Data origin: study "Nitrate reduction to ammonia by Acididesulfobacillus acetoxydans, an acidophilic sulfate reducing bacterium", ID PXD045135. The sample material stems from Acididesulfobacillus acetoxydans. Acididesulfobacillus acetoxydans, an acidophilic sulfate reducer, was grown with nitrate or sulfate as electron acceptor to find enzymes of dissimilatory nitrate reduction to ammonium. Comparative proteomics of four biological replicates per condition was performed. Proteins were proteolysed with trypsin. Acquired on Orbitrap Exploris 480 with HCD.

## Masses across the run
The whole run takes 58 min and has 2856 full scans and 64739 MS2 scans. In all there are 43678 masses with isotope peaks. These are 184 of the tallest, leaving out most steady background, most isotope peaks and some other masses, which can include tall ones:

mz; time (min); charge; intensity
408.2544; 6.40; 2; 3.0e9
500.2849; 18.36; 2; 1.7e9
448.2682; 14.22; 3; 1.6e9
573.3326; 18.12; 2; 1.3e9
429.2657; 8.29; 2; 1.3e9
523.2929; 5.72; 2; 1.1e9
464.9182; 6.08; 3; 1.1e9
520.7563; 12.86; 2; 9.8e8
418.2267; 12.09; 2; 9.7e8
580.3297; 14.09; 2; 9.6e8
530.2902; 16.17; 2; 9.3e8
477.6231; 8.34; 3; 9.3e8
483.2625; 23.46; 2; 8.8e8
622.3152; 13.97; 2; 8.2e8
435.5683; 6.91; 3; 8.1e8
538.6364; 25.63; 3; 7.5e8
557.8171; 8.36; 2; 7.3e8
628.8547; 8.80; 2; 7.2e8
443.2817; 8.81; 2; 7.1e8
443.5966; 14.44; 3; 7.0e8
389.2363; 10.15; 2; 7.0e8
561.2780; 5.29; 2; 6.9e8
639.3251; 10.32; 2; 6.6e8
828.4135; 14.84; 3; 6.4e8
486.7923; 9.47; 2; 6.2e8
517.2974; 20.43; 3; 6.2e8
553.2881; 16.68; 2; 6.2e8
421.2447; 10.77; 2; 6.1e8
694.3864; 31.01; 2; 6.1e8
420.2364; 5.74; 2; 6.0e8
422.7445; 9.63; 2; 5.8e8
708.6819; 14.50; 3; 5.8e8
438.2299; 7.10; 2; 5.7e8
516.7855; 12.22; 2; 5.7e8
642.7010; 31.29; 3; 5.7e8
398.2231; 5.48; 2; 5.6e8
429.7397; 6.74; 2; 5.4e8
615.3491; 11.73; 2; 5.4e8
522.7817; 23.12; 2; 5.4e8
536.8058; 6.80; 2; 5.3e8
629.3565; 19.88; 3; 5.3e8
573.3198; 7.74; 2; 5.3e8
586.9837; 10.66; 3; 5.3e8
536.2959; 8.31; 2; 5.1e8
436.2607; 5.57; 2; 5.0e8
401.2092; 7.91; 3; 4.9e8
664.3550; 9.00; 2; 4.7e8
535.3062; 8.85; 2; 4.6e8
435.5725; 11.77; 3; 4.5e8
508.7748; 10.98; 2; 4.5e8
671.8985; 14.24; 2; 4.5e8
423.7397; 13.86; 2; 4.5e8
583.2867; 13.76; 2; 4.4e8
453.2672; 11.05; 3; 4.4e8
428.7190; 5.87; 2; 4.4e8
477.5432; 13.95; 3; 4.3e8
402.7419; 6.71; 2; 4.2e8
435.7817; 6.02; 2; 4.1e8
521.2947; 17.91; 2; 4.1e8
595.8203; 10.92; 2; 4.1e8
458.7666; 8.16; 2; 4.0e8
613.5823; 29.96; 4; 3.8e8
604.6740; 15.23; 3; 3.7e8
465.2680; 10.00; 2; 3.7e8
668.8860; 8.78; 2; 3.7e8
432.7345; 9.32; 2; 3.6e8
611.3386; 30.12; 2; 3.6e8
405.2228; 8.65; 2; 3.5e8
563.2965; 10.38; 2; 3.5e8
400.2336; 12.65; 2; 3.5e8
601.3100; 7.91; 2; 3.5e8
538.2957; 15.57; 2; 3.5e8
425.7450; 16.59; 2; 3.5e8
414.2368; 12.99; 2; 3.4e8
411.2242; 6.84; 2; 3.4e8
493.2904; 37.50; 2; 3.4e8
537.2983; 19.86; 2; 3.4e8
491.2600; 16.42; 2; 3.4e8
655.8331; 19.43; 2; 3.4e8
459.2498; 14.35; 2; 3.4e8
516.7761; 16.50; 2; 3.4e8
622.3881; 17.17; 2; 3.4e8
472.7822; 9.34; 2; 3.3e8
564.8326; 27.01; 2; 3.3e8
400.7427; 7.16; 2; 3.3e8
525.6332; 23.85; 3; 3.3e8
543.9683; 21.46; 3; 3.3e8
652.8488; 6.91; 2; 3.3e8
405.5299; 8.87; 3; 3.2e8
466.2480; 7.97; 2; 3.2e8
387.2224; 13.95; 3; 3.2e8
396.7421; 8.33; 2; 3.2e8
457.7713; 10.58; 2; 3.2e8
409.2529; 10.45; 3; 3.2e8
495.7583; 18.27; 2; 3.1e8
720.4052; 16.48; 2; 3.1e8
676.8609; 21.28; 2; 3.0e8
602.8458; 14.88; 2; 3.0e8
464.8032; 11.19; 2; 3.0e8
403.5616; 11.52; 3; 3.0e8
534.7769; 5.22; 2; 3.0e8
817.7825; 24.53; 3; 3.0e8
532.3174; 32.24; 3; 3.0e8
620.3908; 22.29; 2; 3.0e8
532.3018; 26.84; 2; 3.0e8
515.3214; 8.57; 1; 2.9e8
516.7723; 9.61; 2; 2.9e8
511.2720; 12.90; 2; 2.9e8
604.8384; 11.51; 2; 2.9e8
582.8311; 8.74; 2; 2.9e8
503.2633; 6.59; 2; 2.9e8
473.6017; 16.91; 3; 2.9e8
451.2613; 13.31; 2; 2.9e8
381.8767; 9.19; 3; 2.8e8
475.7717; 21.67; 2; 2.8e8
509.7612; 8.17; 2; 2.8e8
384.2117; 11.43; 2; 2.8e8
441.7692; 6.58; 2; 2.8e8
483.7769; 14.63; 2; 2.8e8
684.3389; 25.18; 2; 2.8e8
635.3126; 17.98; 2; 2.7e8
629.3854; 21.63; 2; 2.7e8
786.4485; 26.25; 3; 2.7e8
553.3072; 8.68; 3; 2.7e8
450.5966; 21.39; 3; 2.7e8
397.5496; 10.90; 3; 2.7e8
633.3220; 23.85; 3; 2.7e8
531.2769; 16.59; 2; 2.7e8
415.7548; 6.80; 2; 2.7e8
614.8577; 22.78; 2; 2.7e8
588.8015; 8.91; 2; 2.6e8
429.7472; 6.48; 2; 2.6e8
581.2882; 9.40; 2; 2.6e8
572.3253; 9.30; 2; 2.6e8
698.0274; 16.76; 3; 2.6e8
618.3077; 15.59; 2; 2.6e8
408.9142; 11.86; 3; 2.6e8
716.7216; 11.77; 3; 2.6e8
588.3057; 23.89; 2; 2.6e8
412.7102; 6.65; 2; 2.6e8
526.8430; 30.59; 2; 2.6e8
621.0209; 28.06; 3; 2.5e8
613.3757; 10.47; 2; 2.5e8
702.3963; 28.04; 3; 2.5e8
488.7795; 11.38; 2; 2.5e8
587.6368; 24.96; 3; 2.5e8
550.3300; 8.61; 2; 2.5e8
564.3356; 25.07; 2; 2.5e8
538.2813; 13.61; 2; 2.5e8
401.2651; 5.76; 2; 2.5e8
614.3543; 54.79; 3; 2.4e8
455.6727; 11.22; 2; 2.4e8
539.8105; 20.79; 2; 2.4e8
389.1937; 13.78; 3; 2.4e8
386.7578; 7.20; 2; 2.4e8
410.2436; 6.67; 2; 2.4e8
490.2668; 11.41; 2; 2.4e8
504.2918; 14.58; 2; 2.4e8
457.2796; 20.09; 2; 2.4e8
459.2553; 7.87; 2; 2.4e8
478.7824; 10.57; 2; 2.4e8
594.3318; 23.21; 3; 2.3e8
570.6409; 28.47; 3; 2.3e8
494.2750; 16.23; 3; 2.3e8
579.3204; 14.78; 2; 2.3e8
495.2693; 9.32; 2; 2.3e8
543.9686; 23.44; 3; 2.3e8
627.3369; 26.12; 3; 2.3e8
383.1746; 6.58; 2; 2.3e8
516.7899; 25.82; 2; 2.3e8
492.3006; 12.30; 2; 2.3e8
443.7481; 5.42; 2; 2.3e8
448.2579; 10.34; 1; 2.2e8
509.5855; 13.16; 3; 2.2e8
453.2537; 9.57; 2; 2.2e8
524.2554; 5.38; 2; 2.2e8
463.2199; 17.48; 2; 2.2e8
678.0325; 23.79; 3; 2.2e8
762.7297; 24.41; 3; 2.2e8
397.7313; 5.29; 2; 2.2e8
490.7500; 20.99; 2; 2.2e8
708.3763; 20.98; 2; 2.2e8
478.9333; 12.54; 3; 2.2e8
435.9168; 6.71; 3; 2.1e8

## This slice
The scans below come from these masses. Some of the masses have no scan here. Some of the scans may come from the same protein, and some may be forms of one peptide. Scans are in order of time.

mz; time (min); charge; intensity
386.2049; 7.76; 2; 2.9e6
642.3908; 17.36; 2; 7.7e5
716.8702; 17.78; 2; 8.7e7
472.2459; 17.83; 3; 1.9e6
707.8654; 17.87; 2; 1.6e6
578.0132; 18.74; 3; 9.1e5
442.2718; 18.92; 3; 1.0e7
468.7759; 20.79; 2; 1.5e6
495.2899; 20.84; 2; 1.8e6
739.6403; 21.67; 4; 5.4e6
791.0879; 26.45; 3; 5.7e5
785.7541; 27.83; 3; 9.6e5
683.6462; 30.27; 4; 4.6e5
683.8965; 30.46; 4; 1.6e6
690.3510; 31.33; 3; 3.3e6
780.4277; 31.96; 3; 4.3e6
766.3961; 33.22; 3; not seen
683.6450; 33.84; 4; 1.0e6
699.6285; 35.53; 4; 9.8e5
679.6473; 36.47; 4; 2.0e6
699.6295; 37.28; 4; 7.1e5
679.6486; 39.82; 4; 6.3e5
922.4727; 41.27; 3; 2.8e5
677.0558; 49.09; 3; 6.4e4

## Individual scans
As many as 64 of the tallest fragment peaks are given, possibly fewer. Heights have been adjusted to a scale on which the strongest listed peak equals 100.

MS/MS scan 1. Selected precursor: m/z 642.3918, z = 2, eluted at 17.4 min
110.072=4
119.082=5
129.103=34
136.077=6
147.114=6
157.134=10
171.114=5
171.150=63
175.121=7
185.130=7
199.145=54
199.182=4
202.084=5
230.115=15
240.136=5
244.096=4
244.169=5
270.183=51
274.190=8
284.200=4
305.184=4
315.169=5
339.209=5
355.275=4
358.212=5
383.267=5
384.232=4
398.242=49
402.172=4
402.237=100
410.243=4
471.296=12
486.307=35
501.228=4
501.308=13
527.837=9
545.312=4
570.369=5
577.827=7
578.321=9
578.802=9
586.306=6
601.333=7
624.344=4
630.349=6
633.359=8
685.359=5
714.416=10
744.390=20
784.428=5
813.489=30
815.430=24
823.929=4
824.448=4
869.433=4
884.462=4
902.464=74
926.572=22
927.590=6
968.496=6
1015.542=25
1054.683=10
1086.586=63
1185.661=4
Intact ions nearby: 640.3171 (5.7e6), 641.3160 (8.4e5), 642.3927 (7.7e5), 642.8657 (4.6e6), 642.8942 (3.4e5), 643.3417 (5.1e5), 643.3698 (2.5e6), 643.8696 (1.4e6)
Hits:
1) TQKIVIDPITR	high, 99%
Protein: Ferredoxin hydrogenase (DEACI_0833, A0A8S0WWC6)
Peak assignments: 175.121 is y1, 230.115 is b2, 358.212 is b3, 398.242 is y7-H2O^2, 471.296 is b4, 486.307 is y4, 527.837 is y9^2, 570.369 is b5, 601.333 is y5, 714.416 is y6, 813.489 is y7, 926.572 is y8, 1054.683 is y9
Further peaks fit a co-eluting peptide: VVALSANEVPSAK (2+), giving 147.114 is y1, 199.145 is b2, 270.183 is b3, 305.184 is y3, 383.267 is b4, 402.237 is y4, 501.308 is y5, 630.349 is y6, 744.390 is y7, 784.428 is b8, 815.430 is y8, 902.464 is y9, 1086.586 is y11, 1185.661 is y12

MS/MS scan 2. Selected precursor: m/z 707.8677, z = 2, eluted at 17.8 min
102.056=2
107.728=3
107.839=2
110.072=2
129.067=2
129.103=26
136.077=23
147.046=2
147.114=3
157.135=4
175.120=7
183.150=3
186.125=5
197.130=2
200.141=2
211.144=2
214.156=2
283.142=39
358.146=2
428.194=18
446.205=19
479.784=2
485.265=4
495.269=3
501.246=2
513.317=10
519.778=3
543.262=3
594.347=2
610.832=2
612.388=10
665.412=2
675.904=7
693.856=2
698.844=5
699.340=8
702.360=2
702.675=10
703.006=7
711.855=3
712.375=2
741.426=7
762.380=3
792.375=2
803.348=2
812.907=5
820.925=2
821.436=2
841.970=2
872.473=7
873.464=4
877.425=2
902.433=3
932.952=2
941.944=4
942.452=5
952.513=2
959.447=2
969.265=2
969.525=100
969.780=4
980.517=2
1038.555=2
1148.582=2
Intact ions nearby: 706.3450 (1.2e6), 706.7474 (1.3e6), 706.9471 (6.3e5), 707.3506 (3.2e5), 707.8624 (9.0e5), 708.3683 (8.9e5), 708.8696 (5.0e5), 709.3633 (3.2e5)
Hits:
1) YD[Dehydrated]GKPMEVGPLAR	medium, 75%
Protein: Ferredoxin hydrogenase (DEACI_0833, A0A8S0WWC6), if the peptide is right
Peak assignments: 102.056 is imm. E, 136.077 is imm. Y, 175.120 is y1, 183.150 is internal PL-CO, 186.125 is internal GK, 211.144 is internal PL, 283.142 is internal D[Dehydrated]GK, 358.146 is internal PME, 428.194 is b4-H2O, 446.205 is b4, 485.265 is y9^2, 513.317 is y5, 543.262 is b5, 612.388 is y6, 741.426 is y7, 803.348 is b7, 872.473 is y8, 952.513 is y9-NH3, 959.447 is b9, 969.525 is y9

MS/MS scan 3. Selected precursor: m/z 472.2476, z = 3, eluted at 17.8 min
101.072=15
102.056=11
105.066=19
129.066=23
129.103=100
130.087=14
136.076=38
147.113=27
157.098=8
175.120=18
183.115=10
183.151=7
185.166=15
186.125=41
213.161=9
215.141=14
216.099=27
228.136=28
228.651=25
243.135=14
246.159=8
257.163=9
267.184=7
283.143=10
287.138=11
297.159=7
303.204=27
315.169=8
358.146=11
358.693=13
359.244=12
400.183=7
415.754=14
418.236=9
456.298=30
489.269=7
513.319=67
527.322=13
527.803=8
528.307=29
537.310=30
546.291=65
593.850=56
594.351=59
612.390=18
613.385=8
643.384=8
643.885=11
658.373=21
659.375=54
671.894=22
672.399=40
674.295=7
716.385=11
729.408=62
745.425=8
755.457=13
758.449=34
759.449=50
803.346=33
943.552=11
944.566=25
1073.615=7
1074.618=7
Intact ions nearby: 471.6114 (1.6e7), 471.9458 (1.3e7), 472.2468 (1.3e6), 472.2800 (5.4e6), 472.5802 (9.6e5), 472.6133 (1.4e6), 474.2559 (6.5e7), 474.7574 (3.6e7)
Hits:
1) YD[Dehydrated]GKPMEVGPLAR	medium, 65%
2) YDGKPME[Dehydrated]VGPLAR	very low, 15%
The fragments leave the site open.
Protein: Ferredoxin hydrogenase (DEACI_0833, A0A8S0WWC6), if the peptide is right
Peak assignments, taking the likeliest candidate: 102.056 is imm. E, 136.076 is imm. Y, 175.120 is y1, 228.651 is y4^2, 246.159 is y2, 257.163 is y5^2, 359.244 is y3, 456.298 is y4, 513.319 is y5, 612.390 is y6, 674.295 is b6, 803.346 is b7

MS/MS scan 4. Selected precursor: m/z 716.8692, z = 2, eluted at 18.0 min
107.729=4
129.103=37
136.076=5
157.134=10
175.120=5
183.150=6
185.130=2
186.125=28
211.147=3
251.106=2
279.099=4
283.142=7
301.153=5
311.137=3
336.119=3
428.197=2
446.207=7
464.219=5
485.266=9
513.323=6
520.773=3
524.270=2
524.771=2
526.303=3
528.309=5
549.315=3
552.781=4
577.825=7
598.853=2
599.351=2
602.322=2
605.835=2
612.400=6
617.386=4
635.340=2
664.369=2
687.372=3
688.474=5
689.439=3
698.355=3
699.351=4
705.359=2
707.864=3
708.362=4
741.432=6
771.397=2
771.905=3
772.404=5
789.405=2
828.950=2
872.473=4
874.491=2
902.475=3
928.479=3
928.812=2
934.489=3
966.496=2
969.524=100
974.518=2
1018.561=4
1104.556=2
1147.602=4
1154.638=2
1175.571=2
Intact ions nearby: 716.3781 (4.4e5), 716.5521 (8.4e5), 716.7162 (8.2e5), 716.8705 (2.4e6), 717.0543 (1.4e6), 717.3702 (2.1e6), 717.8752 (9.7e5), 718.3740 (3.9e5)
Hits:
1) YDGKPMEVGPLAR	high, 99%
Protein: Ferredoxin hydrogenase (DEACI_0833, A0A8S0WWC6)
Peak assignments: 136.076 is imm. Y, 157.134 is internal LA-CO, 175.120 is y1, 183.150 is internal PL-CO, 185.130 is internal LA, 186.125 is internal GK, 211.147 is internal PL, 251.106 is a2, 279.099 is b2, 301.153 is internal DGK, 336.119 is b3, 446.207 is b4-H2O, 464.219 is b4, 485.266 is y9^2, 513.323 is y5, 549.315 is y10^2, 577.825 is y11^2, 635.340 is y12^2, 707.864 is parent-H2O^2, 708.362 is parent-NH3^2, 741.432 is y7, 872.473 is y8, 969.524 is y9, 1154.638 is y11

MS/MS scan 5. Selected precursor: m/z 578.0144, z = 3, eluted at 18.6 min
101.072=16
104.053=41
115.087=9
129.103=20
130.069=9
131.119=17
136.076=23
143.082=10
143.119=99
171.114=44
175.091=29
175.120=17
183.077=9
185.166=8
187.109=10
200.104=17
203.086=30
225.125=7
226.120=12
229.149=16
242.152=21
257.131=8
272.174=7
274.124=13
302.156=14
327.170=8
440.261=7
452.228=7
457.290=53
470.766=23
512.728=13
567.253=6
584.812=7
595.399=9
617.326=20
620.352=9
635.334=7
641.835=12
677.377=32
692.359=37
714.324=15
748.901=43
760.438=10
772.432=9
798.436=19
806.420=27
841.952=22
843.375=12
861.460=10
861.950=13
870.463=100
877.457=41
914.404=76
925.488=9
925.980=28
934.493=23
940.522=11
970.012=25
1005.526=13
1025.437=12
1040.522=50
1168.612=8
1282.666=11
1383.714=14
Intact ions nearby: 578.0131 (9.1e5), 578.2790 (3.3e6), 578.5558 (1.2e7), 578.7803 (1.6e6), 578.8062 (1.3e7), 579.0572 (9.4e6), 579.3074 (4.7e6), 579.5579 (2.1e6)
Hits:
1) IVKLVHSGDTSPLLPR	fairly high, 90%
Protein: Ferredoxin hydrogenase (DEACI_0833, A0A8S0WWC6)
Peak assignments: 175.120 is y1, 185.166 is a2, 272.174 is y2, 595.399 is y5, 760.438 is y14^2
Further peaks fit a co-eluting peptide: AVMAAQGSVLTNKYAEGYPGKR (4+), giving 171.114 is b2, 302.156 is b3, 457.290 is y4, 620.352 is y5, 677.377 is y6, 806.420 is y7, 877.457 is y8, 1040.522 is y9, 1168.612 is y10

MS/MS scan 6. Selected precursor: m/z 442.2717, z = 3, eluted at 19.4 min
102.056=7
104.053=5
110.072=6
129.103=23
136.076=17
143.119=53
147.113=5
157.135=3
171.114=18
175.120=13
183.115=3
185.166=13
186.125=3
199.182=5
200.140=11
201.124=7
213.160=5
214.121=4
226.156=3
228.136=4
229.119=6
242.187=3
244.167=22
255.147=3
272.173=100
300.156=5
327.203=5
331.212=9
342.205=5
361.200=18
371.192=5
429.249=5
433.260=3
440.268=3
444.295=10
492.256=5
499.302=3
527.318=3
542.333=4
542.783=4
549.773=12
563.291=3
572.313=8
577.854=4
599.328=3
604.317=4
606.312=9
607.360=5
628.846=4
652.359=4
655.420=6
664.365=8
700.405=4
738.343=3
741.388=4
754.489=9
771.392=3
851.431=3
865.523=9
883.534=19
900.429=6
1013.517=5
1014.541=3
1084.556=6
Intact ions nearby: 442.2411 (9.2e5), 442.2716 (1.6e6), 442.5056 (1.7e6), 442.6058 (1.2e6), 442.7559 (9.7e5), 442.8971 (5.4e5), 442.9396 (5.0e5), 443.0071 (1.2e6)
Hits:
1) GLEVLLKGKDPR	high, 99%
Protein: Ferredoxin hydrogenase (DEACI_0833, A0A8S0WWC6)
Peak assignments: 102.056 is imm. E, 143.119 is a2, 171.114 is b2, 175.120 is y1, 255.147 is y2-NH3, 272.173 is y2, 300.156 is b3, 342.205 is internal LEV, 429.249 is internal KGKD, 527.318 is b10^2, 572.313 is y5, 577.854 is y10^2, 700.405 is y6

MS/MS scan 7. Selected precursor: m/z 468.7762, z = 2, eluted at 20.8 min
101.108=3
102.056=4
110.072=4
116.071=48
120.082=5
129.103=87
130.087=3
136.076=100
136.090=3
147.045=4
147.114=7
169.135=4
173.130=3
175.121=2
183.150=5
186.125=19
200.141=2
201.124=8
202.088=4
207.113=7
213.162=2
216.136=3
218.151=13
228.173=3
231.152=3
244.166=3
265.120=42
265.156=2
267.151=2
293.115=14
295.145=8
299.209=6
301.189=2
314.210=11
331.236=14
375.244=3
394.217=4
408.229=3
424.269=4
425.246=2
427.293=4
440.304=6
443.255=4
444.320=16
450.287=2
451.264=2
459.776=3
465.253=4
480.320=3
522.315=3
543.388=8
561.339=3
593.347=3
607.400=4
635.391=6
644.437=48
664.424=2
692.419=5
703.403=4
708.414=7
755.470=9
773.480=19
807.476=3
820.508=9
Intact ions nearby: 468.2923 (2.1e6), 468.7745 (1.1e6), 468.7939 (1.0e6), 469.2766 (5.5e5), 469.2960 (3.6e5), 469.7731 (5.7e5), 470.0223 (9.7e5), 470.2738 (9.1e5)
Hits:
1) YETVLLAK	high, 99%
Protein: Ferredoxin hydrogenase (DEACI_0833, A0A8S0WWC6)
Peak assignments: 101.108 is imm. K, 102.056 is imm. E, 129.103 is y1-H2O, 130.087 is y1-NH3, 136.076 is imm. Y, 147.114 is y1, 200.141 is y2-H2O, 201.124 is y2-NH3, 213.162 is internal VL, 218.151 is y2, 265.120 is a2, 293.115 is b2, 314.210 is y3-NH3, 331.236 is y3, 427.293 is y4-NH3, 443.255 is internal ETVL, 444.320 is y4, 459.776 is parent-H2O^2, 543.388 is y5, 644.437 is y6, 755.470 is y7-H2O, 773.480 is y7

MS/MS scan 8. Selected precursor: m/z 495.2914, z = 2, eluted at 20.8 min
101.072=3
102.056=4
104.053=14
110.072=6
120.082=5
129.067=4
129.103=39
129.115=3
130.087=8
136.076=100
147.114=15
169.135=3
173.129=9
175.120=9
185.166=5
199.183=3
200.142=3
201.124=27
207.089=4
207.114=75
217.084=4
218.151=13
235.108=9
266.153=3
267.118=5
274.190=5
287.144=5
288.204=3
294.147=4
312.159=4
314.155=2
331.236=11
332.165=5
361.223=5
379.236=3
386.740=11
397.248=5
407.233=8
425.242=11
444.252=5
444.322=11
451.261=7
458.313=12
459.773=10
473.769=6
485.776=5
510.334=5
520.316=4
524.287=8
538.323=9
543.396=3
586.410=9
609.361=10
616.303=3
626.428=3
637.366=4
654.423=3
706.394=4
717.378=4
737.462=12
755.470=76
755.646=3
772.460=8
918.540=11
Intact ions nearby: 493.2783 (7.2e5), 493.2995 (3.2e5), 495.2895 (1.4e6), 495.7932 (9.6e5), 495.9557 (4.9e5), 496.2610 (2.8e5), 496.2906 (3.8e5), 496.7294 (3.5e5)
Against scan 7, this peptide measures about 53.03 Da heavier. The peaks in common include scan 7's y1, y2, y3, y4 and y5.
Hits:
1) AYET[Dehydrated]VLLAK	medium, 75%
2) AYE[Dehydrated]TVLLAK	very low, 15%
The fragments leave the site open.
Protein: Ferredoxin hydrogenase (DEACI_0833, A0A8S0WWC6)
Peak assignments, taking the likeliest candidate: 102.056 is imm. E, 129.103 is y1-H2O, 130.087 is y1-NH3, 136.076 is imm. Y, 147.114 is y1, 200.142 is y2-H2O, 201.124 is y2-NH3, 207.114 is a2, 218.151 is y2, 235.108 is b2, 294.147 is internal ET[Dehydrated]V-H2O, 312.159 is internal ET[Dehydrated]V, 331.236 is y3, 425.242 is internal ET[Dehydrated]VL, 444.322 is y4, 451.261 is y8-NH3^2, 459.773 is y8^2, 543.396 is y5, 626.428 is y6, 737.462 is y7-H2O, 755.470 is y7, 918.540 is y8

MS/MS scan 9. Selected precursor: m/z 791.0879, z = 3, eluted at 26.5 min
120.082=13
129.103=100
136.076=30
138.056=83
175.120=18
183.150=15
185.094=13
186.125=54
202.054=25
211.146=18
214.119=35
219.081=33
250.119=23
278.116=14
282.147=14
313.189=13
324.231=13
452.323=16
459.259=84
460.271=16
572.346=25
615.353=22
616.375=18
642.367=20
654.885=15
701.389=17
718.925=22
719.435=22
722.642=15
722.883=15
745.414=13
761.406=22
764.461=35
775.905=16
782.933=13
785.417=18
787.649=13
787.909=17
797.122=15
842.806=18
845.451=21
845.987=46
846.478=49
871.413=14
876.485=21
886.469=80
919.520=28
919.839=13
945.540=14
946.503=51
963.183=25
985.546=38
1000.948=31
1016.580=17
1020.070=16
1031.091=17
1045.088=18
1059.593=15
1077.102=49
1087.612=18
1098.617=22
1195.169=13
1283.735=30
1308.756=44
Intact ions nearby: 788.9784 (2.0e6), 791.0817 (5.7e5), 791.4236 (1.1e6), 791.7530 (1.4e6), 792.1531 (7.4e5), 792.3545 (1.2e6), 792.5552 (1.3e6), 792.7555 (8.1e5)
Hits:
1) AM[Oxidation]NGGM[Oxidation]ELVKPLLVGQELPSAGK	fairly high, 90%
Protein: Cobalamin (Vitamin B12)-binding domain protein (DEACI_1265, A0A8S0WF24)
Peak assignments: 129.103 is y1-H2O, 186.125 is y2-H2O, 219.081 is b2, 324.231 is internal PLL, 452.323 is internal KPLL, 459.259 is y5, 572.346 is y6, 654.885 is y13^2, 701.389 is y7, 718.925 is y14^2, 785.417 is parent-NH3^3, 886.469 is y9, 985.546 is y10, 1020.070 is y20^2, 1045.088 is y21-CH4SO^2, 1077.102 is y21^2, 1098.617 is y11, 1308.756 is y13

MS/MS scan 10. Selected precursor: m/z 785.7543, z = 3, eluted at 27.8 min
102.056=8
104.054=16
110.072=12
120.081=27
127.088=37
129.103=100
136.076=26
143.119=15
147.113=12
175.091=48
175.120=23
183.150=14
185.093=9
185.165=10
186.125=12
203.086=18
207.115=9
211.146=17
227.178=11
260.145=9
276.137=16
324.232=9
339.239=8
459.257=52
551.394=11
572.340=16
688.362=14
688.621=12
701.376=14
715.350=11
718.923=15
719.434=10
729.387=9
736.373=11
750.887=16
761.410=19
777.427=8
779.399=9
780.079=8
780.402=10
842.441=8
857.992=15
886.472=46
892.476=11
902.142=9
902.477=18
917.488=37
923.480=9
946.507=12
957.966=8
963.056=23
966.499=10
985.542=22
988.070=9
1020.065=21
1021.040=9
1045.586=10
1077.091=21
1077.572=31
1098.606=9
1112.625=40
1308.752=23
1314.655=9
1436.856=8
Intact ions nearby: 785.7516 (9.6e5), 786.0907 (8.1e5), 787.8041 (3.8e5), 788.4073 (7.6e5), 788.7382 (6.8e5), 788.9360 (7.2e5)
Compared with scan 9, the neutral mass is about 16.00 Da lighter. Shared peaks include scan 9's y7, y9, y10, y11, y13, y14^2, y20^2 and y21^2. Moved by the same mass: that scan's b2 to 203.086.
Hits:
1) AMNGGM[Oxidation]ELVKPLLVGQELPSAGK	high, 99%
Protein: Cobalamin (Vitamin B12)-binding domain protein (DEACI_1265, A0A8S0WF24)
Peak assignments: 102.056 is imm. E, 104.054 is imm. M, 129.103 is y1-H2O, 147.113 is y1, 175.091 is a2, 186.125 is y2-H2O, 203.086 is b2, 324.232 is internal PLL, 339.239 is internal KPL, 459.257 is y5, 572.340 is y6, 701.376 is y7, 718.923 is y14^2, 780.079 is parent-NH3^3, 886.472 is y9, 963.056 is y18^2, 985.542 is y10, 988.070 is y20-CH4SO^2, 1020.065 is y20^2, 1077.091 is y21^2, 1098.606 is y11, 1308.752 is y13, 1436.856 is y14

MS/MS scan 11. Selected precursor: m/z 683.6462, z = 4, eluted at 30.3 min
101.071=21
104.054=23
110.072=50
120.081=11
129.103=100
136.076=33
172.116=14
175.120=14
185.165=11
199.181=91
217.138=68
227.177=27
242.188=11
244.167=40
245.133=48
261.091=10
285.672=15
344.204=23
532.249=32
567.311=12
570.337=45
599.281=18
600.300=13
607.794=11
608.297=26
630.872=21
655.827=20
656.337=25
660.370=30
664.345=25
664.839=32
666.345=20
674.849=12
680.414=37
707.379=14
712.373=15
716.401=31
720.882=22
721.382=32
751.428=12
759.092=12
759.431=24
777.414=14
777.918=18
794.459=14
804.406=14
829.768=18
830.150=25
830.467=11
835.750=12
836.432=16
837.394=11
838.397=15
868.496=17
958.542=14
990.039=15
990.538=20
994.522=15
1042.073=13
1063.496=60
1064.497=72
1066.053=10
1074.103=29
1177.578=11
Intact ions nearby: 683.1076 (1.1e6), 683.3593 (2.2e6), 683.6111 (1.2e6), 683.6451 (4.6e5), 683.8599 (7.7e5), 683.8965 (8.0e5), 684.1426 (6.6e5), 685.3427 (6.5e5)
Hits:
1) MLVLKPAPFM[Oxidation]DIVTKYGIKPGAVAR	fairly high, 90%
Protein: Ferredoxin hydrogenase (DEACI_0833, A0A8S0WWC6)
Peak assignments: 104.054 is imm. M, 120.081 is imm. F, 136.076 is imm. Y, 175.120 is y1, 217.138 is a2, 245.133 is b2, 285.672 is y6^2, 344.204 is b3, 570.337 is y6, 630.872 is y12^2, 660.370 is y18^3, 680.414 is y13^2, 716.401 is y20^3, 759.092 is y21^3, 759.431 is y21^3 isotope, 777.918 is b14-H2O^2, 794.459 is y15^2, 990.039 is y18^2, 990.538 is y18^2 isotope, 1074.103 is y20^2

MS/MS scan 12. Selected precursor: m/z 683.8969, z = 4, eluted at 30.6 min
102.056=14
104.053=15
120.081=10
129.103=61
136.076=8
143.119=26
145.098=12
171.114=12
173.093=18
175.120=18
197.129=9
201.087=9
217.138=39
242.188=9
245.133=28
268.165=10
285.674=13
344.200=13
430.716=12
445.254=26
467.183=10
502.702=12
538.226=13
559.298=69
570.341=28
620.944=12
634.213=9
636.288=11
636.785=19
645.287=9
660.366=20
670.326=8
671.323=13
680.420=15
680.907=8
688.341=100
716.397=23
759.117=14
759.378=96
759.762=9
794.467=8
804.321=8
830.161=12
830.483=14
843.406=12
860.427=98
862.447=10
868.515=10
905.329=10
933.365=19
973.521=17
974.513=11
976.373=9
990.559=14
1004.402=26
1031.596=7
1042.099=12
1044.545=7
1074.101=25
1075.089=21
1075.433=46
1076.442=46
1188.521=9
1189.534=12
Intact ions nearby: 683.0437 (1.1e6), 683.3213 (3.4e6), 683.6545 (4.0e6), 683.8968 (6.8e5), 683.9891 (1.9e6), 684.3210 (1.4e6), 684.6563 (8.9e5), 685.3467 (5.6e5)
Hits:
1) MLVLKPAPFM[Oxidation]DIVTKYGIKPGAVAR with an M+1 precursor	medium, 80%
Protein: Ferredoxin hydrogenase (DEACI_0833, A0A8S0WWC6), if the peptide is right
Peak assignments: 104.053 is imm. M, 120.081 is imm. F, 136.076 is imm. Y, 175.120 is y1, 217.138 is a2, 245.133 is b2, 285.674 is y6^2, 344.200 is b3, 570.341 is y6, 660.366 is y18^3, 680.420 is y13^2, 716.397 is y20^3, 794.467 is y15^2, 1031.596 is y10, 1042.099 is y20-CH4SO^2, 1074.101 is y20^2

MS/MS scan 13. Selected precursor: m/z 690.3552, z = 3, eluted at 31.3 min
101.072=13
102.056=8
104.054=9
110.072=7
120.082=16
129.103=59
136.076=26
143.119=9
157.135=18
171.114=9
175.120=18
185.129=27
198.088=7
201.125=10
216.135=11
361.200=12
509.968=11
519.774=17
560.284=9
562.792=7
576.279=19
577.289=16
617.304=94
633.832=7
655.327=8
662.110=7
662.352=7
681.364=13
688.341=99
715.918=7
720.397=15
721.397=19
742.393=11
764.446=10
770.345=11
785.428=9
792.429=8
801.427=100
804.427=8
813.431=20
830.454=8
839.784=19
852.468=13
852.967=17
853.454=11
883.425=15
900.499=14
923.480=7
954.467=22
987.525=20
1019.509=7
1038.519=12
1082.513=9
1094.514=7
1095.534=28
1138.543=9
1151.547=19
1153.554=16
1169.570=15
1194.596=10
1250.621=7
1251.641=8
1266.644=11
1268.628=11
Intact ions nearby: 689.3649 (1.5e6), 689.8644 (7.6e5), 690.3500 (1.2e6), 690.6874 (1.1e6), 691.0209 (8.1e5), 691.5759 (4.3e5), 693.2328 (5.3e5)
Hits:
1) SKYFEDLAQSVIAGQQER	high, 99%
Protein: Cobalamin (Vitamin B12)-binding domain protein (DEACI_1265, A0A8S0WF24)
Peak assignments: 101.072 is imm. Q, 102.056 is imm. E, 120.082 is imm. F, 136.076 is imm. Y, 157.135 is internal LA-CO, 175.120 is y1, 185.129 is internal LA, 216.135 is b2, 560.284 is y4, 576.279 is b10-H2O^2, 617.304 is y5, 688.341 is y6, 770.345 is b6, 801.427 is y7, 883.425 is b7, 900.499 is y8, 954.467 is b8, 987.525 is y9, 1082.513 is b9, 1151.547 is b10-H2O, 1169.570 is b10, 1250.621 is b11-H2O, 1268.628 is b11

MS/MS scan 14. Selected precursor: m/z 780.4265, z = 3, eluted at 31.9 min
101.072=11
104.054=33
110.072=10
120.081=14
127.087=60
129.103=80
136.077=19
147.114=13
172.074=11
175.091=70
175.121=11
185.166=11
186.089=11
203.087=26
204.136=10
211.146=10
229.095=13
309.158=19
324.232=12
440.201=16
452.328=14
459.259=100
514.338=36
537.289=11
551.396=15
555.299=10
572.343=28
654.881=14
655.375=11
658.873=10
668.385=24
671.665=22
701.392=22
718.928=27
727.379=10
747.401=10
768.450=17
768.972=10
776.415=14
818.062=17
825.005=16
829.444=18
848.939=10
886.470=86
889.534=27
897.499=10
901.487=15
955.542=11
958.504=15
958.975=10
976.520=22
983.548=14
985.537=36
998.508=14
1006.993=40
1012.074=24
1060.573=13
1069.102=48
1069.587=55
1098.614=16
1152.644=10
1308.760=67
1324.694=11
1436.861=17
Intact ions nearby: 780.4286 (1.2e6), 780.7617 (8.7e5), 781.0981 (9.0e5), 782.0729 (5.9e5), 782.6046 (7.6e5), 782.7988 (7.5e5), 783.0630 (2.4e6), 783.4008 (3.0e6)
Against scan 10, the neutral mass is about 15.98 Da lighter. The peaks in common include that scan's y6, y7, y9, y10, y11, y13, y14 and y14^2. Shifted by that mass, divided by the ion's charge: scan 10's y20^2 to 1012.074, y21^2 to 1069.102.
Hits:
1) AMNGGMELVKPLLVGQELPSAGK	high, 99%
Protein: Cobalamin (Vitamin B12)-binding domain protein (DEACI_1265, A0A8S0WF24)
Peak assignments: 101.072 is imm. Q, 104.054 is imm. M, 129.103 is y1-H2O, 147.114 is y1, 172.074 is internal NG, 175.091 is a2, 186.089 is internal GQ, 203.087 is b2, 204.136 is y2, 211.146 is internal PL, 229.095 is internal NGG, 324.232 is internal PLL, 452.328 is internal KPLL, 459.259 is y5, 572.343 is y6, 654.881 is y13^2, 701.392 is y7, 718.928 is y14^2, 747.401 is b15-NH3^2, 825.005 is y16^2, 829.444 is y8, 886.470 is y9, 889.534 is y17^2, 983.548 is y19^2, 985.537 is y10, 1012.074 is y20^2, 1060.573 is y21-NH3^2, 1069.102 is y21^2, 1098.614 is y11, 1308.760 is y13, 1436.861 is y14

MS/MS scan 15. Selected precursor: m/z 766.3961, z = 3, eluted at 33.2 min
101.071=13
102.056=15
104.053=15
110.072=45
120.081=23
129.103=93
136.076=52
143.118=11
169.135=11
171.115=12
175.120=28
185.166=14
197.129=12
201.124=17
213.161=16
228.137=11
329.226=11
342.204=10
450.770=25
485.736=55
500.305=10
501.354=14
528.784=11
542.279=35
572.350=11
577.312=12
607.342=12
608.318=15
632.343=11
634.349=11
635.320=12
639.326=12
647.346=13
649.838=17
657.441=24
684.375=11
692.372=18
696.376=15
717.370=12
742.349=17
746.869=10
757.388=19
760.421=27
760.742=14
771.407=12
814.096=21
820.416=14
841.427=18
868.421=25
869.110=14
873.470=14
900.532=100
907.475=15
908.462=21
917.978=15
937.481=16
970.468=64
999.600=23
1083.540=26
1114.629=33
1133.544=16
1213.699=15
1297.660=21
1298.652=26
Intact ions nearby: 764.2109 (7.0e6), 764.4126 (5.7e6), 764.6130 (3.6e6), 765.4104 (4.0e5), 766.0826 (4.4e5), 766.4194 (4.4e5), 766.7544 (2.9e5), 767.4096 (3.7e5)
Hits: none found

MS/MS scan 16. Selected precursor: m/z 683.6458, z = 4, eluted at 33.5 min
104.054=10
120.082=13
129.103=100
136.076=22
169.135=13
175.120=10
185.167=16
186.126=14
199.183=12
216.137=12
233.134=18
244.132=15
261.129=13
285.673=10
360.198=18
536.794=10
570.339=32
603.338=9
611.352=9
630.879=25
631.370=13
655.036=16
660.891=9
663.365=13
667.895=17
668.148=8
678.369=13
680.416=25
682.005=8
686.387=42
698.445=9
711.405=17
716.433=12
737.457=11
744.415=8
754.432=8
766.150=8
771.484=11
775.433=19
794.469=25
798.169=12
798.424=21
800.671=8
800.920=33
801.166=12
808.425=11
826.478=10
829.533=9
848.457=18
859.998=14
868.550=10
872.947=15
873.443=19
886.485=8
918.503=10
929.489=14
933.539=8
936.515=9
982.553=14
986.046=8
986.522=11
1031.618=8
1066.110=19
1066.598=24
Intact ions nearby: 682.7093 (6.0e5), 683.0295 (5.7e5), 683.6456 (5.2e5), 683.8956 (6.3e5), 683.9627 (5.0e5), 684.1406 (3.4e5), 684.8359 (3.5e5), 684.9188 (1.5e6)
Same precursor as scan 11, but 3 min later. A modification may sit on another residue here, which would move the fragments between the two sites. Shared peaks include scan 11's y1, y6, y6^2, y12^2, y13^2 and y15^2.
Hits:
1) M[Oxidation]LVLKPAPFMDIVTKYGIKPGAVAR	high, 99%
Protein: Ferredoxin hydrogenase (DEACI_0833, A0A8S0WWC6)
Peak assignments: 104.054 is imm. M, 120.082 is imm. F, 136.076 is imm. Y, 175.120 is y1, 233.134 is a2, 261.129 is b2, 285.673 is y6^2, 360.198 is b3, 570.339 is y6, 630.879 is y12^2, 655.036 is y18^3, 678.369 is b12-NH3^2, 680.416 is y13^2, 794.469 is y15^2, 859.998 is y16^2, 868.550 is y9, 933.539 is y17^2, 1031.618 is y10, 1066.110 is y20^2

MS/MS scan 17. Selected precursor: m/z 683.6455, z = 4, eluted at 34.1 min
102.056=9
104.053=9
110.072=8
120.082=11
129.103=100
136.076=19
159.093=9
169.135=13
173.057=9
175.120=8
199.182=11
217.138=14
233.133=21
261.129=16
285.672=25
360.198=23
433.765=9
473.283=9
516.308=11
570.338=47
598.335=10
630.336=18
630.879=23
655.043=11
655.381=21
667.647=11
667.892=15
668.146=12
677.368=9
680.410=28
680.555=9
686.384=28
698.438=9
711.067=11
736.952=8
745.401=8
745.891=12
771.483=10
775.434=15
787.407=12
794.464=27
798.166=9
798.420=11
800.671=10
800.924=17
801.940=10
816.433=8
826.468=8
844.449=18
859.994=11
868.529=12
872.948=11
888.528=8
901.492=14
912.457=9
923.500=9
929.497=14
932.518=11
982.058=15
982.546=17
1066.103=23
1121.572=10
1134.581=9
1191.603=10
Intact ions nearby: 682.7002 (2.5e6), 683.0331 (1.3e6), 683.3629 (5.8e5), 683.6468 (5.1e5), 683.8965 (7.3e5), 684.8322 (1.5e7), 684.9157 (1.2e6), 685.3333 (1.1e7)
The same precursor as scan 16. Recurring here: scan 16's y6, y6^2, y12^2, y13^2, y15^2, y16^2, y18^3 and y20^2.
Hits:
1) M[Oxidation]LVLKPAPFMDIVTKYGIKPGAVAR	high, 99%
Protein: Ferredoxin hydrogenase (DEACI_0833, A0A8S0WWC6)
Peak assignments: 104.053 is imm. M, 120.082 is imm. F, 136.076 is imm. Y, 175.120 is y1, 233.133 is a2, 261.129 is b2, 285.672 is y6^2, 360.198 is b3, 433.765 is b8^2, 473.283 is b4, 516.308 is y10^2, 570.338 is y6, 630.336 is b11^2, 630.879 is y12^2, 655.043 is y18^3, 655.381 is y18^3 isotope, 667.647 is parent-CH4SO^4, 667.892 is parent-CH4SO^4 isotope, 668.146 is parent-CH4SO^4 2nd isotope, 680.410 is y13^2, 698.438 is b6, 711.067 is y20^3, 736.952 is y14^2, 794.464 is y15^2, 859.994 is y16^2, 868.529 is y9, 923.500 is b16-H2O^2, 932.518 is b16^2, 982.058 is y18^2, 1066.103 is y20^2

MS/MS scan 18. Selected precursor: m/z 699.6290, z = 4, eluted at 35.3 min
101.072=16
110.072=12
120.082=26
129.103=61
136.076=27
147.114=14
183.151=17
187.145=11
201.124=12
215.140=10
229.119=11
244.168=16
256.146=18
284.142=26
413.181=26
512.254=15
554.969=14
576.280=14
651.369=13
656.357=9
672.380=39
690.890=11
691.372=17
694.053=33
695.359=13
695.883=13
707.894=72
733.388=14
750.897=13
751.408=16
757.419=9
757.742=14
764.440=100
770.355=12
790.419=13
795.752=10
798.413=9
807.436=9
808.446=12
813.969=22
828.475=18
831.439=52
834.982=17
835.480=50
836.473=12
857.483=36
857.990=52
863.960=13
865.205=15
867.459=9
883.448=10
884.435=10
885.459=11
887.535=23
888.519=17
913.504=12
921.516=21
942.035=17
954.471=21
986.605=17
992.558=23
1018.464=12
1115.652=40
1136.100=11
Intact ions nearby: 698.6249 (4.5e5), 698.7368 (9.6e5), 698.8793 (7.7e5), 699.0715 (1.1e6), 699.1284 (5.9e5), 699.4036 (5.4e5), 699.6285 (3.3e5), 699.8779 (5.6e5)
Hits:
1) SKYFEDLAQSVIAGQQERVKELTR	fairly high, 90%
Protein: Cobalamin (Vitamin B12)-binding domain protein (DEACI_1265, A0A8S0WF24)
Peak assignments: 101.072 is imm. Q, 120.082 is imm. F, 136.076 is imm. Y, 576.280 is b10-H2O^2, 672.380 is y11^2, 691.372 is b12^2, 695.359 is parent-NH3^4, 707.894 is y12^2, 757.419 is y20^3, 764.440 is y13^2, 770.355 is b6, 813.969 is y14^2, 857.483 is y15^2, 857.990 is y15^2 isotope, 883.448 is b16^2, 921.516 is y16^2, 954.471 is b8

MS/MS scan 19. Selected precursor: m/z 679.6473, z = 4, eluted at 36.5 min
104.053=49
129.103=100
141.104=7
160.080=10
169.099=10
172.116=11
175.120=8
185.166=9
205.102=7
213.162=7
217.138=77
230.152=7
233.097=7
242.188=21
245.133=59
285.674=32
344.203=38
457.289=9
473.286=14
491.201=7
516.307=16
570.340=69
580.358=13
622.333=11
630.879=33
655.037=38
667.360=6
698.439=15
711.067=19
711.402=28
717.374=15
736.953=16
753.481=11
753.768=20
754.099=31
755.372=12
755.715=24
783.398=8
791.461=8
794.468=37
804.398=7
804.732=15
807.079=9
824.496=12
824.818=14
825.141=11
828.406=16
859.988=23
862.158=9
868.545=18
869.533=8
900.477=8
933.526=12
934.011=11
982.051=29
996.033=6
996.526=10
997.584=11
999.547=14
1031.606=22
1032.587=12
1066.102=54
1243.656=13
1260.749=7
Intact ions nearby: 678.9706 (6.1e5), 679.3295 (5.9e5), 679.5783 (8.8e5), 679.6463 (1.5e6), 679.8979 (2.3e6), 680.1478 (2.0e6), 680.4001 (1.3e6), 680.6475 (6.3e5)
Against scan 17, the neutral mass is about 15.99 Da lighter. The peaks in common include scan 17's y12^2, y14^2, y15^2, y16^2, y18^2, y18^3, y20^2 and y20^3. Moved by the same mass, divided by the ion's charge: scan 17's b2 to 245.133, b3 to 344.203, b4 to 457.289, b11^2 to 622.333.
Hits:
1) MLVLKPAPFMDIVTKYGIKPGAVAR	high, 99%
Protein: Ferredoxin hydrogenase (DEACI_0833, A0A8S0WWC6)
Peak assignments: 104.053 is imm. M, 141.104 is internal PA-CO, 169.099 is internal PA, 175.120 is y1, 185.166 is internal LV-CO, 213.162 is internal LV, 217.138 is a2, 230.152 is internal TK, 242.188 is internal LK, 245.133 is b2, 285.674 is y6^2, 344.203 is b3, 457.289 is b4, 473.286 is y5, 491.201 is internal PFMD, 516.307 is y10^2, 570.340 is y6, 580.358 is y11^2, 622.333 is b11^2, 630.879 is y12^2, 655.037 is y18^3, 698.439 is y7, 711.067 is y20^3, 711.402 is y20^3 isotope, 736.953 is y14^2, 753.481 is b7, 753.768 is y21^3, 754.099 is y21^3 isotope, 791.461 is y22^3, 794.468 is y15^2, 859.988 is y16^2, 868.545 is y9, 933.526 is y17^2, 982.051 is y18^2, 1031.606 is y10, 1066.102 is y20^2, 1243.656 is b11, 1260.749 is y12

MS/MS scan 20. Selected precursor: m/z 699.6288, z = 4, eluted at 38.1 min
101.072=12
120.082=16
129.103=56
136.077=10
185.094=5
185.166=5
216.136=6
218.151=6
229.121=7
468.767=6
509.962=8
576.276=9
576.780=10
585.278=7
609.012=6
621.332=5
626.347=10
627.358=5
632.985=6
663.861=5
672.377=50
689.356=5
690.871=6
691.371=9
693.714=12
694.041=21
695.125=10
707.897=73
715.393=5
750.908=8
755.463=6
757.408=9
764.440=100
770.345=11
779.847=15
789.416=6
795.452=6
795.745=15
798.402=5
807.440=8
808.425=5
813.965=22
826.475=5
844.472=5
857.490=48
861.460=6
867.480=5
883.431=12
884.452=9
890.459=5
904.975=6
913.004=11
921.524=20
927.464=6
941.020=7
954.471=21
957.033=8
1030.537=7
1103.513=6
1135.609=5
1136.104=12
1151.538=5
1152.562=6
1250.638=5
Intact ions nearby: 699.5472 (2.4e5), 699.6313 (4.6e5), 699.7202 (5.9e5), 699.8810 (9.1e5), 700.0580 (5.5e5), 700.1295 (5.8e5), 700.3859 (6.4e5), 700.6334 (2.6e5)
Same precursor as scan 18, but 3 min later. Shared peaks include that scan's b12^2, y11^2, y12^2, y13^2, y14^2, y15^2, y16^2 and y20^3.
Hits:
1) SKYFEDLAQSVIAGQQERVKELTR	fairly high, 90%
Protein: Cobalamin (Vitamin B12)-binding domain protein (DEACI_1265, A0A8S0WF24)
Peak assignments: 101.072 is imm. Q, 120.082 is imm. F, 136.077 is imm. Y, 216.136 is b2, 229.121 is internal DL, 509.962 is y13^3, 576.276 is b10-H2O^2, 576.780 is b10-H2O^2 isotope, 585.278 is b10^2, 663.861 is y11-NH3^2, 672.377 is y11^2, 691.371 is b12^2, 695.125 is parent-H2O^4, 707.897 is y12^2, 757.408 is y20^3, 764.440 is y13^2, 770.345 is b6, 813.965 is y14^2, 857.490 is y15^2, 883.431 is b7, 913.004 is y16-NH3^2, 921.524 is y16^2, 954.471 is b8, 957.033 is y17^2, 1135.609 is y20^2, 1136.104 is y20^2 isotope, 1151.538 is b10-H2O, 1250.638 is b11-H2O

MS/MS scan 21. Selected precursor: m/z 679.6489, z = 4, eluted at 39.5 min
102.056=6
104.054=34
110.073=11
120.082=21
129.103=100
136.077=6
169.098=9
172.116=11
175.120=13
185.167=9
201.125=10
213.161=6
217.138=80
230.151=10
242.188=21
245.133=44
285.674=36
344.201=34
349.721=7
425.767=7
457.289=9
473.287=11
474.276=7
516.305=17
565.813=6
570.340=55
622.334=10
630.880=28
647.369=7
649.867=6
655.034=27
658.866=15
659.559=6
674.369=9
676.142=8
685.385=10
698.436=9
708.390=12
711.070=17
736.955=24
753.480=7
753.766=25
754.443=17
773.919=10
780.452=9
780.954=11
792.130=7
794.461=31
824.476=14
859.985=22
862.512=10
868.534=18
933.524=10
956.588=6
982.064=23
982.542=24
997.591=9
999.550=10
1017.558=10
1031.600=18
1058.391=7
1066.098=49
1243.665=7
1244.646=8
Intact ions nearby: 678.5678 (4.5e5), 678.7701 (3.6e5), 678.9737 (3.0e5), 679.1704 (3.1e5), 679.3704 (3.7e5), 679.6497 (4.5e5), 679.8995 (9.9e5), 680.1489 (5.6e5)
Same precursor as scan 19, but 3 min later. Shared peaks include that scan's y15^2, y16^2, y17^2, y18^2, y18^3, y20^2, y20^3 and y21^3.
Hits:
1) MLVLKPAPFMDIVTKYGIKPGAVAR	high, 99%
Protein: Ferredoxin hydrogenase (DEACI_0833, A0A8S0WWC6)
Peak assignments: 104.054 is imm. M, 120.082 is imm. F, 136.077 is imm. Y, 169.098 is internal PA, 175.120 is y1, 185.167 is internal LV-CO, 201.125 is internal VT, 213.161 is internal LV, 217.138 is a2, 230.151 is internal TK, 242.188 is internal LK, 245.133 is b2, 285.674 is y6^2, 344.201 is b3, 349.721 is y7^2, 425.767 is b8^2, 457.289 is b4, 473.287 is y5, 516.305 is y10^2, 570.340 is y6, 622.334 is b11^2, 630.880 is y12^2, 655.034 is y18^3, 698.436 is y7, 711.070 is y20^3, 736.955 is y14^2, 753.480 is b7, 753.766 is y21^3, 794.461 is y15^2, 824.476 is y23^3, 859.985 is y16^2, 868.534 is y9, 933.524 is y17^2, 982.064 is y18^2, 997.591 is b9, 1017.558 is y19^2, 1031.600 is y10, 1066.098 is y20^2, 1243.665 is b11

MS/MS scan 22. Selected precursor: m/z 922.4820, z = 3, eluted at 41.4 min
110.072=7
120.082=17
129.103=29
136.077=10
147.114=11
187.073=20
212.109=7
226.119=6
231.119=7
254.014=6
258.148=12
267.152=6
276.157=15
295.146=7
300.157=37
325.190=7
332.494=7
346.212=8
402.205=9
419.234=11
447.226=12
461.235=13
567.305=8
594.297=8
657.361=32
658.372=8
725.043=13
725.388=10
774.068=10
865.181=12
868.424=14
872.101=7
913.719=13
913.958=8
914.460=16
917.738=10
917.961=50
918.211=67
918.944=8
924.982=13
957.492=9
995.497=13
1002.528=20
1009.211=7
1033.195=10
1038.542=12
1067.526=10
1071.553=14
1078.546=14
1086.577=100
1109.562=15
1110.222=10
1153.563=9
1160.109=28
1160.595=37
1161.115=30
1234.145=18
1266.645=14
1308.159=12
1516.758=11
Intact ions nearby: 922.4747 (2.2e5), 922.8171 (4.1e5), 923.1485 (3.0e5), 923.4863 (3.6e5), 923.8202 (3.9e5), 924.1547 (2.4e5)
Hits:
1) GELFFPAGVIFDNRFGNVQPVDQAK	fairly high, 90%
Protein: Ferredoxin hydrogenase (DEACI_0833, A0A8S0WWC6)
Peak assignments: 120.082 is imm. F, 129.103 is y1-H2O, 147.114 is y1, 187.073 is b2, 226.119 is internal PAG, 231.119 is y4^2, 300.157 is b3, 325.190 is internal VQP, 346.212 is y3, 419.234 is a4, 447.226 is b4, 461.235 is y4, 594.297 is b5, 657.361 is y6, 1002.528 is y18^2, 1038.542 is y10-NH3, 1086.577 is y20^2, 1160.109 is y21^2

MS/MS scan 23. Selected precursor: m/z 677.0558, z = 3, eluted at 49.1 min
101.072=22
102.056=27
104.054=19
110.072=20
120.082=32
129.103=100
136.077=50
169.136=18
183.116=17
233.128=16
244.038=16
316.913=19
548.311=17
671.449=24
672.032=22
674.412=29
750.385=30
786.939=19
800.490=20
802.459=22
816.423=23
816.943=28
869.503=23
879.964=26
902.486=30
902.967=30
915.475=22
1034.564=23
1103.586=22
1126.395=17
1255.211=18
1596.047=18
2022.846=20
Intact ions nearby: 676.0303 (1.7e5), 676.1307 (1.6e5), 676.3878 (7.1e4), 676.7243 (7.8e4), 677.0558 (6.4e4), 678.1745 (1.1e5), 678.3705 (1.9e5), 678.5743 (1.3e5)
Hits: no confident match

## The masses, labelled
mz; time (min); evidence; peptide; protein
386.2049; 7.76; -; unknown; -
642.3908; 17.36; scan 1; TQKIVIDPITR; Ferredoxin hydrogenase (A0A8S0WWC6)
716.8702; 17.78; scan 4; YDGKPMEVGPLAR; Ferredoxin hydrogenase (A0A8S0WWC6)
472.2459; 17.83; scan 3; YD[Dehydrated]GKPMEVGPLAR (uncertain); Ferredoxin hydrogenase (A0A8S0WWC6), if the peptide is right
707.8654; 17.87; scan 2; YD[Dehydrated]GKPMEVGPLAR (uncertain); Ferredoxin hydrogenase (A0A8S0WWC6), if the peptide is right
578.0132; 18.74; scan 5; IVKLVHSGDTSPLLPR; Ferredoxin hydrogenase (A0A8S0WWC6)
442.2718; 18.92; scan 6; GLEVLLKGKDPR; Ferredoxin hydrogenase (A0A8S0WWC6)
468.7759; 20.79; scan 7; YETVLLAK; Ferredoxin hydrogenase (A0A8S0WWC6)
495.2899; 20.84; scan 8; AYET[Dehydrated]VLLAK (site uncertain); Ferredoxin hydrogenase (A0A8S0WWC6)
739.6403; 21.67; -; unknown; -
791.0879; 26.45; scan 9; AM[Oxidation]NGGM[Oxidation]ELVKPLLVGQELPSAGK; Cobalamin (Vitamin B12)-binding domain protein (A0A8S0WF24)
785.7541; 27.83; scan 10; AMNGGM[Oxidation]ELVKPLLVGQELPSAGK; Cobalamin (Vitamin B12)-binding domain protein (A0A8S0WF24)
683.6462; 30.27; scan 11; MLVLKPAPFM[Oxidation]DIVTKYGIKPGAVAR; Ferredoxin hydrogenase (A0A8S0WWC6)
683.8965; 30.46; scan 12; MLVLKPAPFM[Oxidation]DIVTKYGIKPGAVAR with an M+1 precursor (uncertain); Ferredoxin hydrogenase (A0A8S0WWC6), if the peptide is right
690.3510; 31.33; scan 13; SKYFEDLAQSVIAGQQER; Cobalamin (Vitamin B12)-binding domain protein (A0A8S0WF24)
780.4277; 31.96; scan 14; AMNGGMELVKPLLVGQELPSAGK; Cobalamin (Vitamin B12)-binding domain protein (A0A8S0WF24)
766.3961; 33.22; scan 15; unknown; -
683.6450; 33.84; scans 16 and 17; M[Oxidation]LVLKPAPFMDIVTKYGIKPGAVAR; Ferredoxin hydrogenase (A0A8S0WWC6)
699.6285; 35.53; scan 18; SKYFEDLAQSVIAGQQERVKELTR; Cobalamin (Vitamin B12)-binding domain protein (A0A8S0WF24)
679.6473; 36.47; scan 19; MLVLKPAPFMDIVTKYGIKPGAVAR; Ferredoxin hydrogenase (A0A8S0WWC6)
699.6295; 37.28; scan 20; SKYFEDLAQSVIAGQQERVKELTR; Cobalamin (Vitamin B12)-binding domain protein (A0A8S0WF24)
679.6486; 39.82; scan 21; MLVLKPAPFMDIVTKYGIKPGAVAR; Ferredoxin hydrogenase (A0A8S0WWC6)
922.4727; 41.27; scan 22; GELFFPAGVIFDNRFGNVQPVDQAK; Ferredoxin hydrogenase (A0A8S0WWC6)
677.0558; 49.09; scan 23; unknown; -

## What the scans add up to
- Scans 1, 4, 5, 6, 7, 8, 11, 16, 17, 19, 21 and 22: 8 peptides of Ferredoxin hydrogenase (DEACI_0833, A0A8S0WWC6). These scans cover residues 2-12, 40-51, 139-154, 273-297, 339-376 and 381-389 of its 519 residues. Scans 2, 3 and 12 may belong here too.
- Scans 9, 10, 13, 14, 18 and 20: 3 peptides of Cobalamin (Vitamin B12)-binding domain protein (DEACI_1265, A0A8S0WF24). These scans cover residues 2-25 and 69-91 of its 211 residues.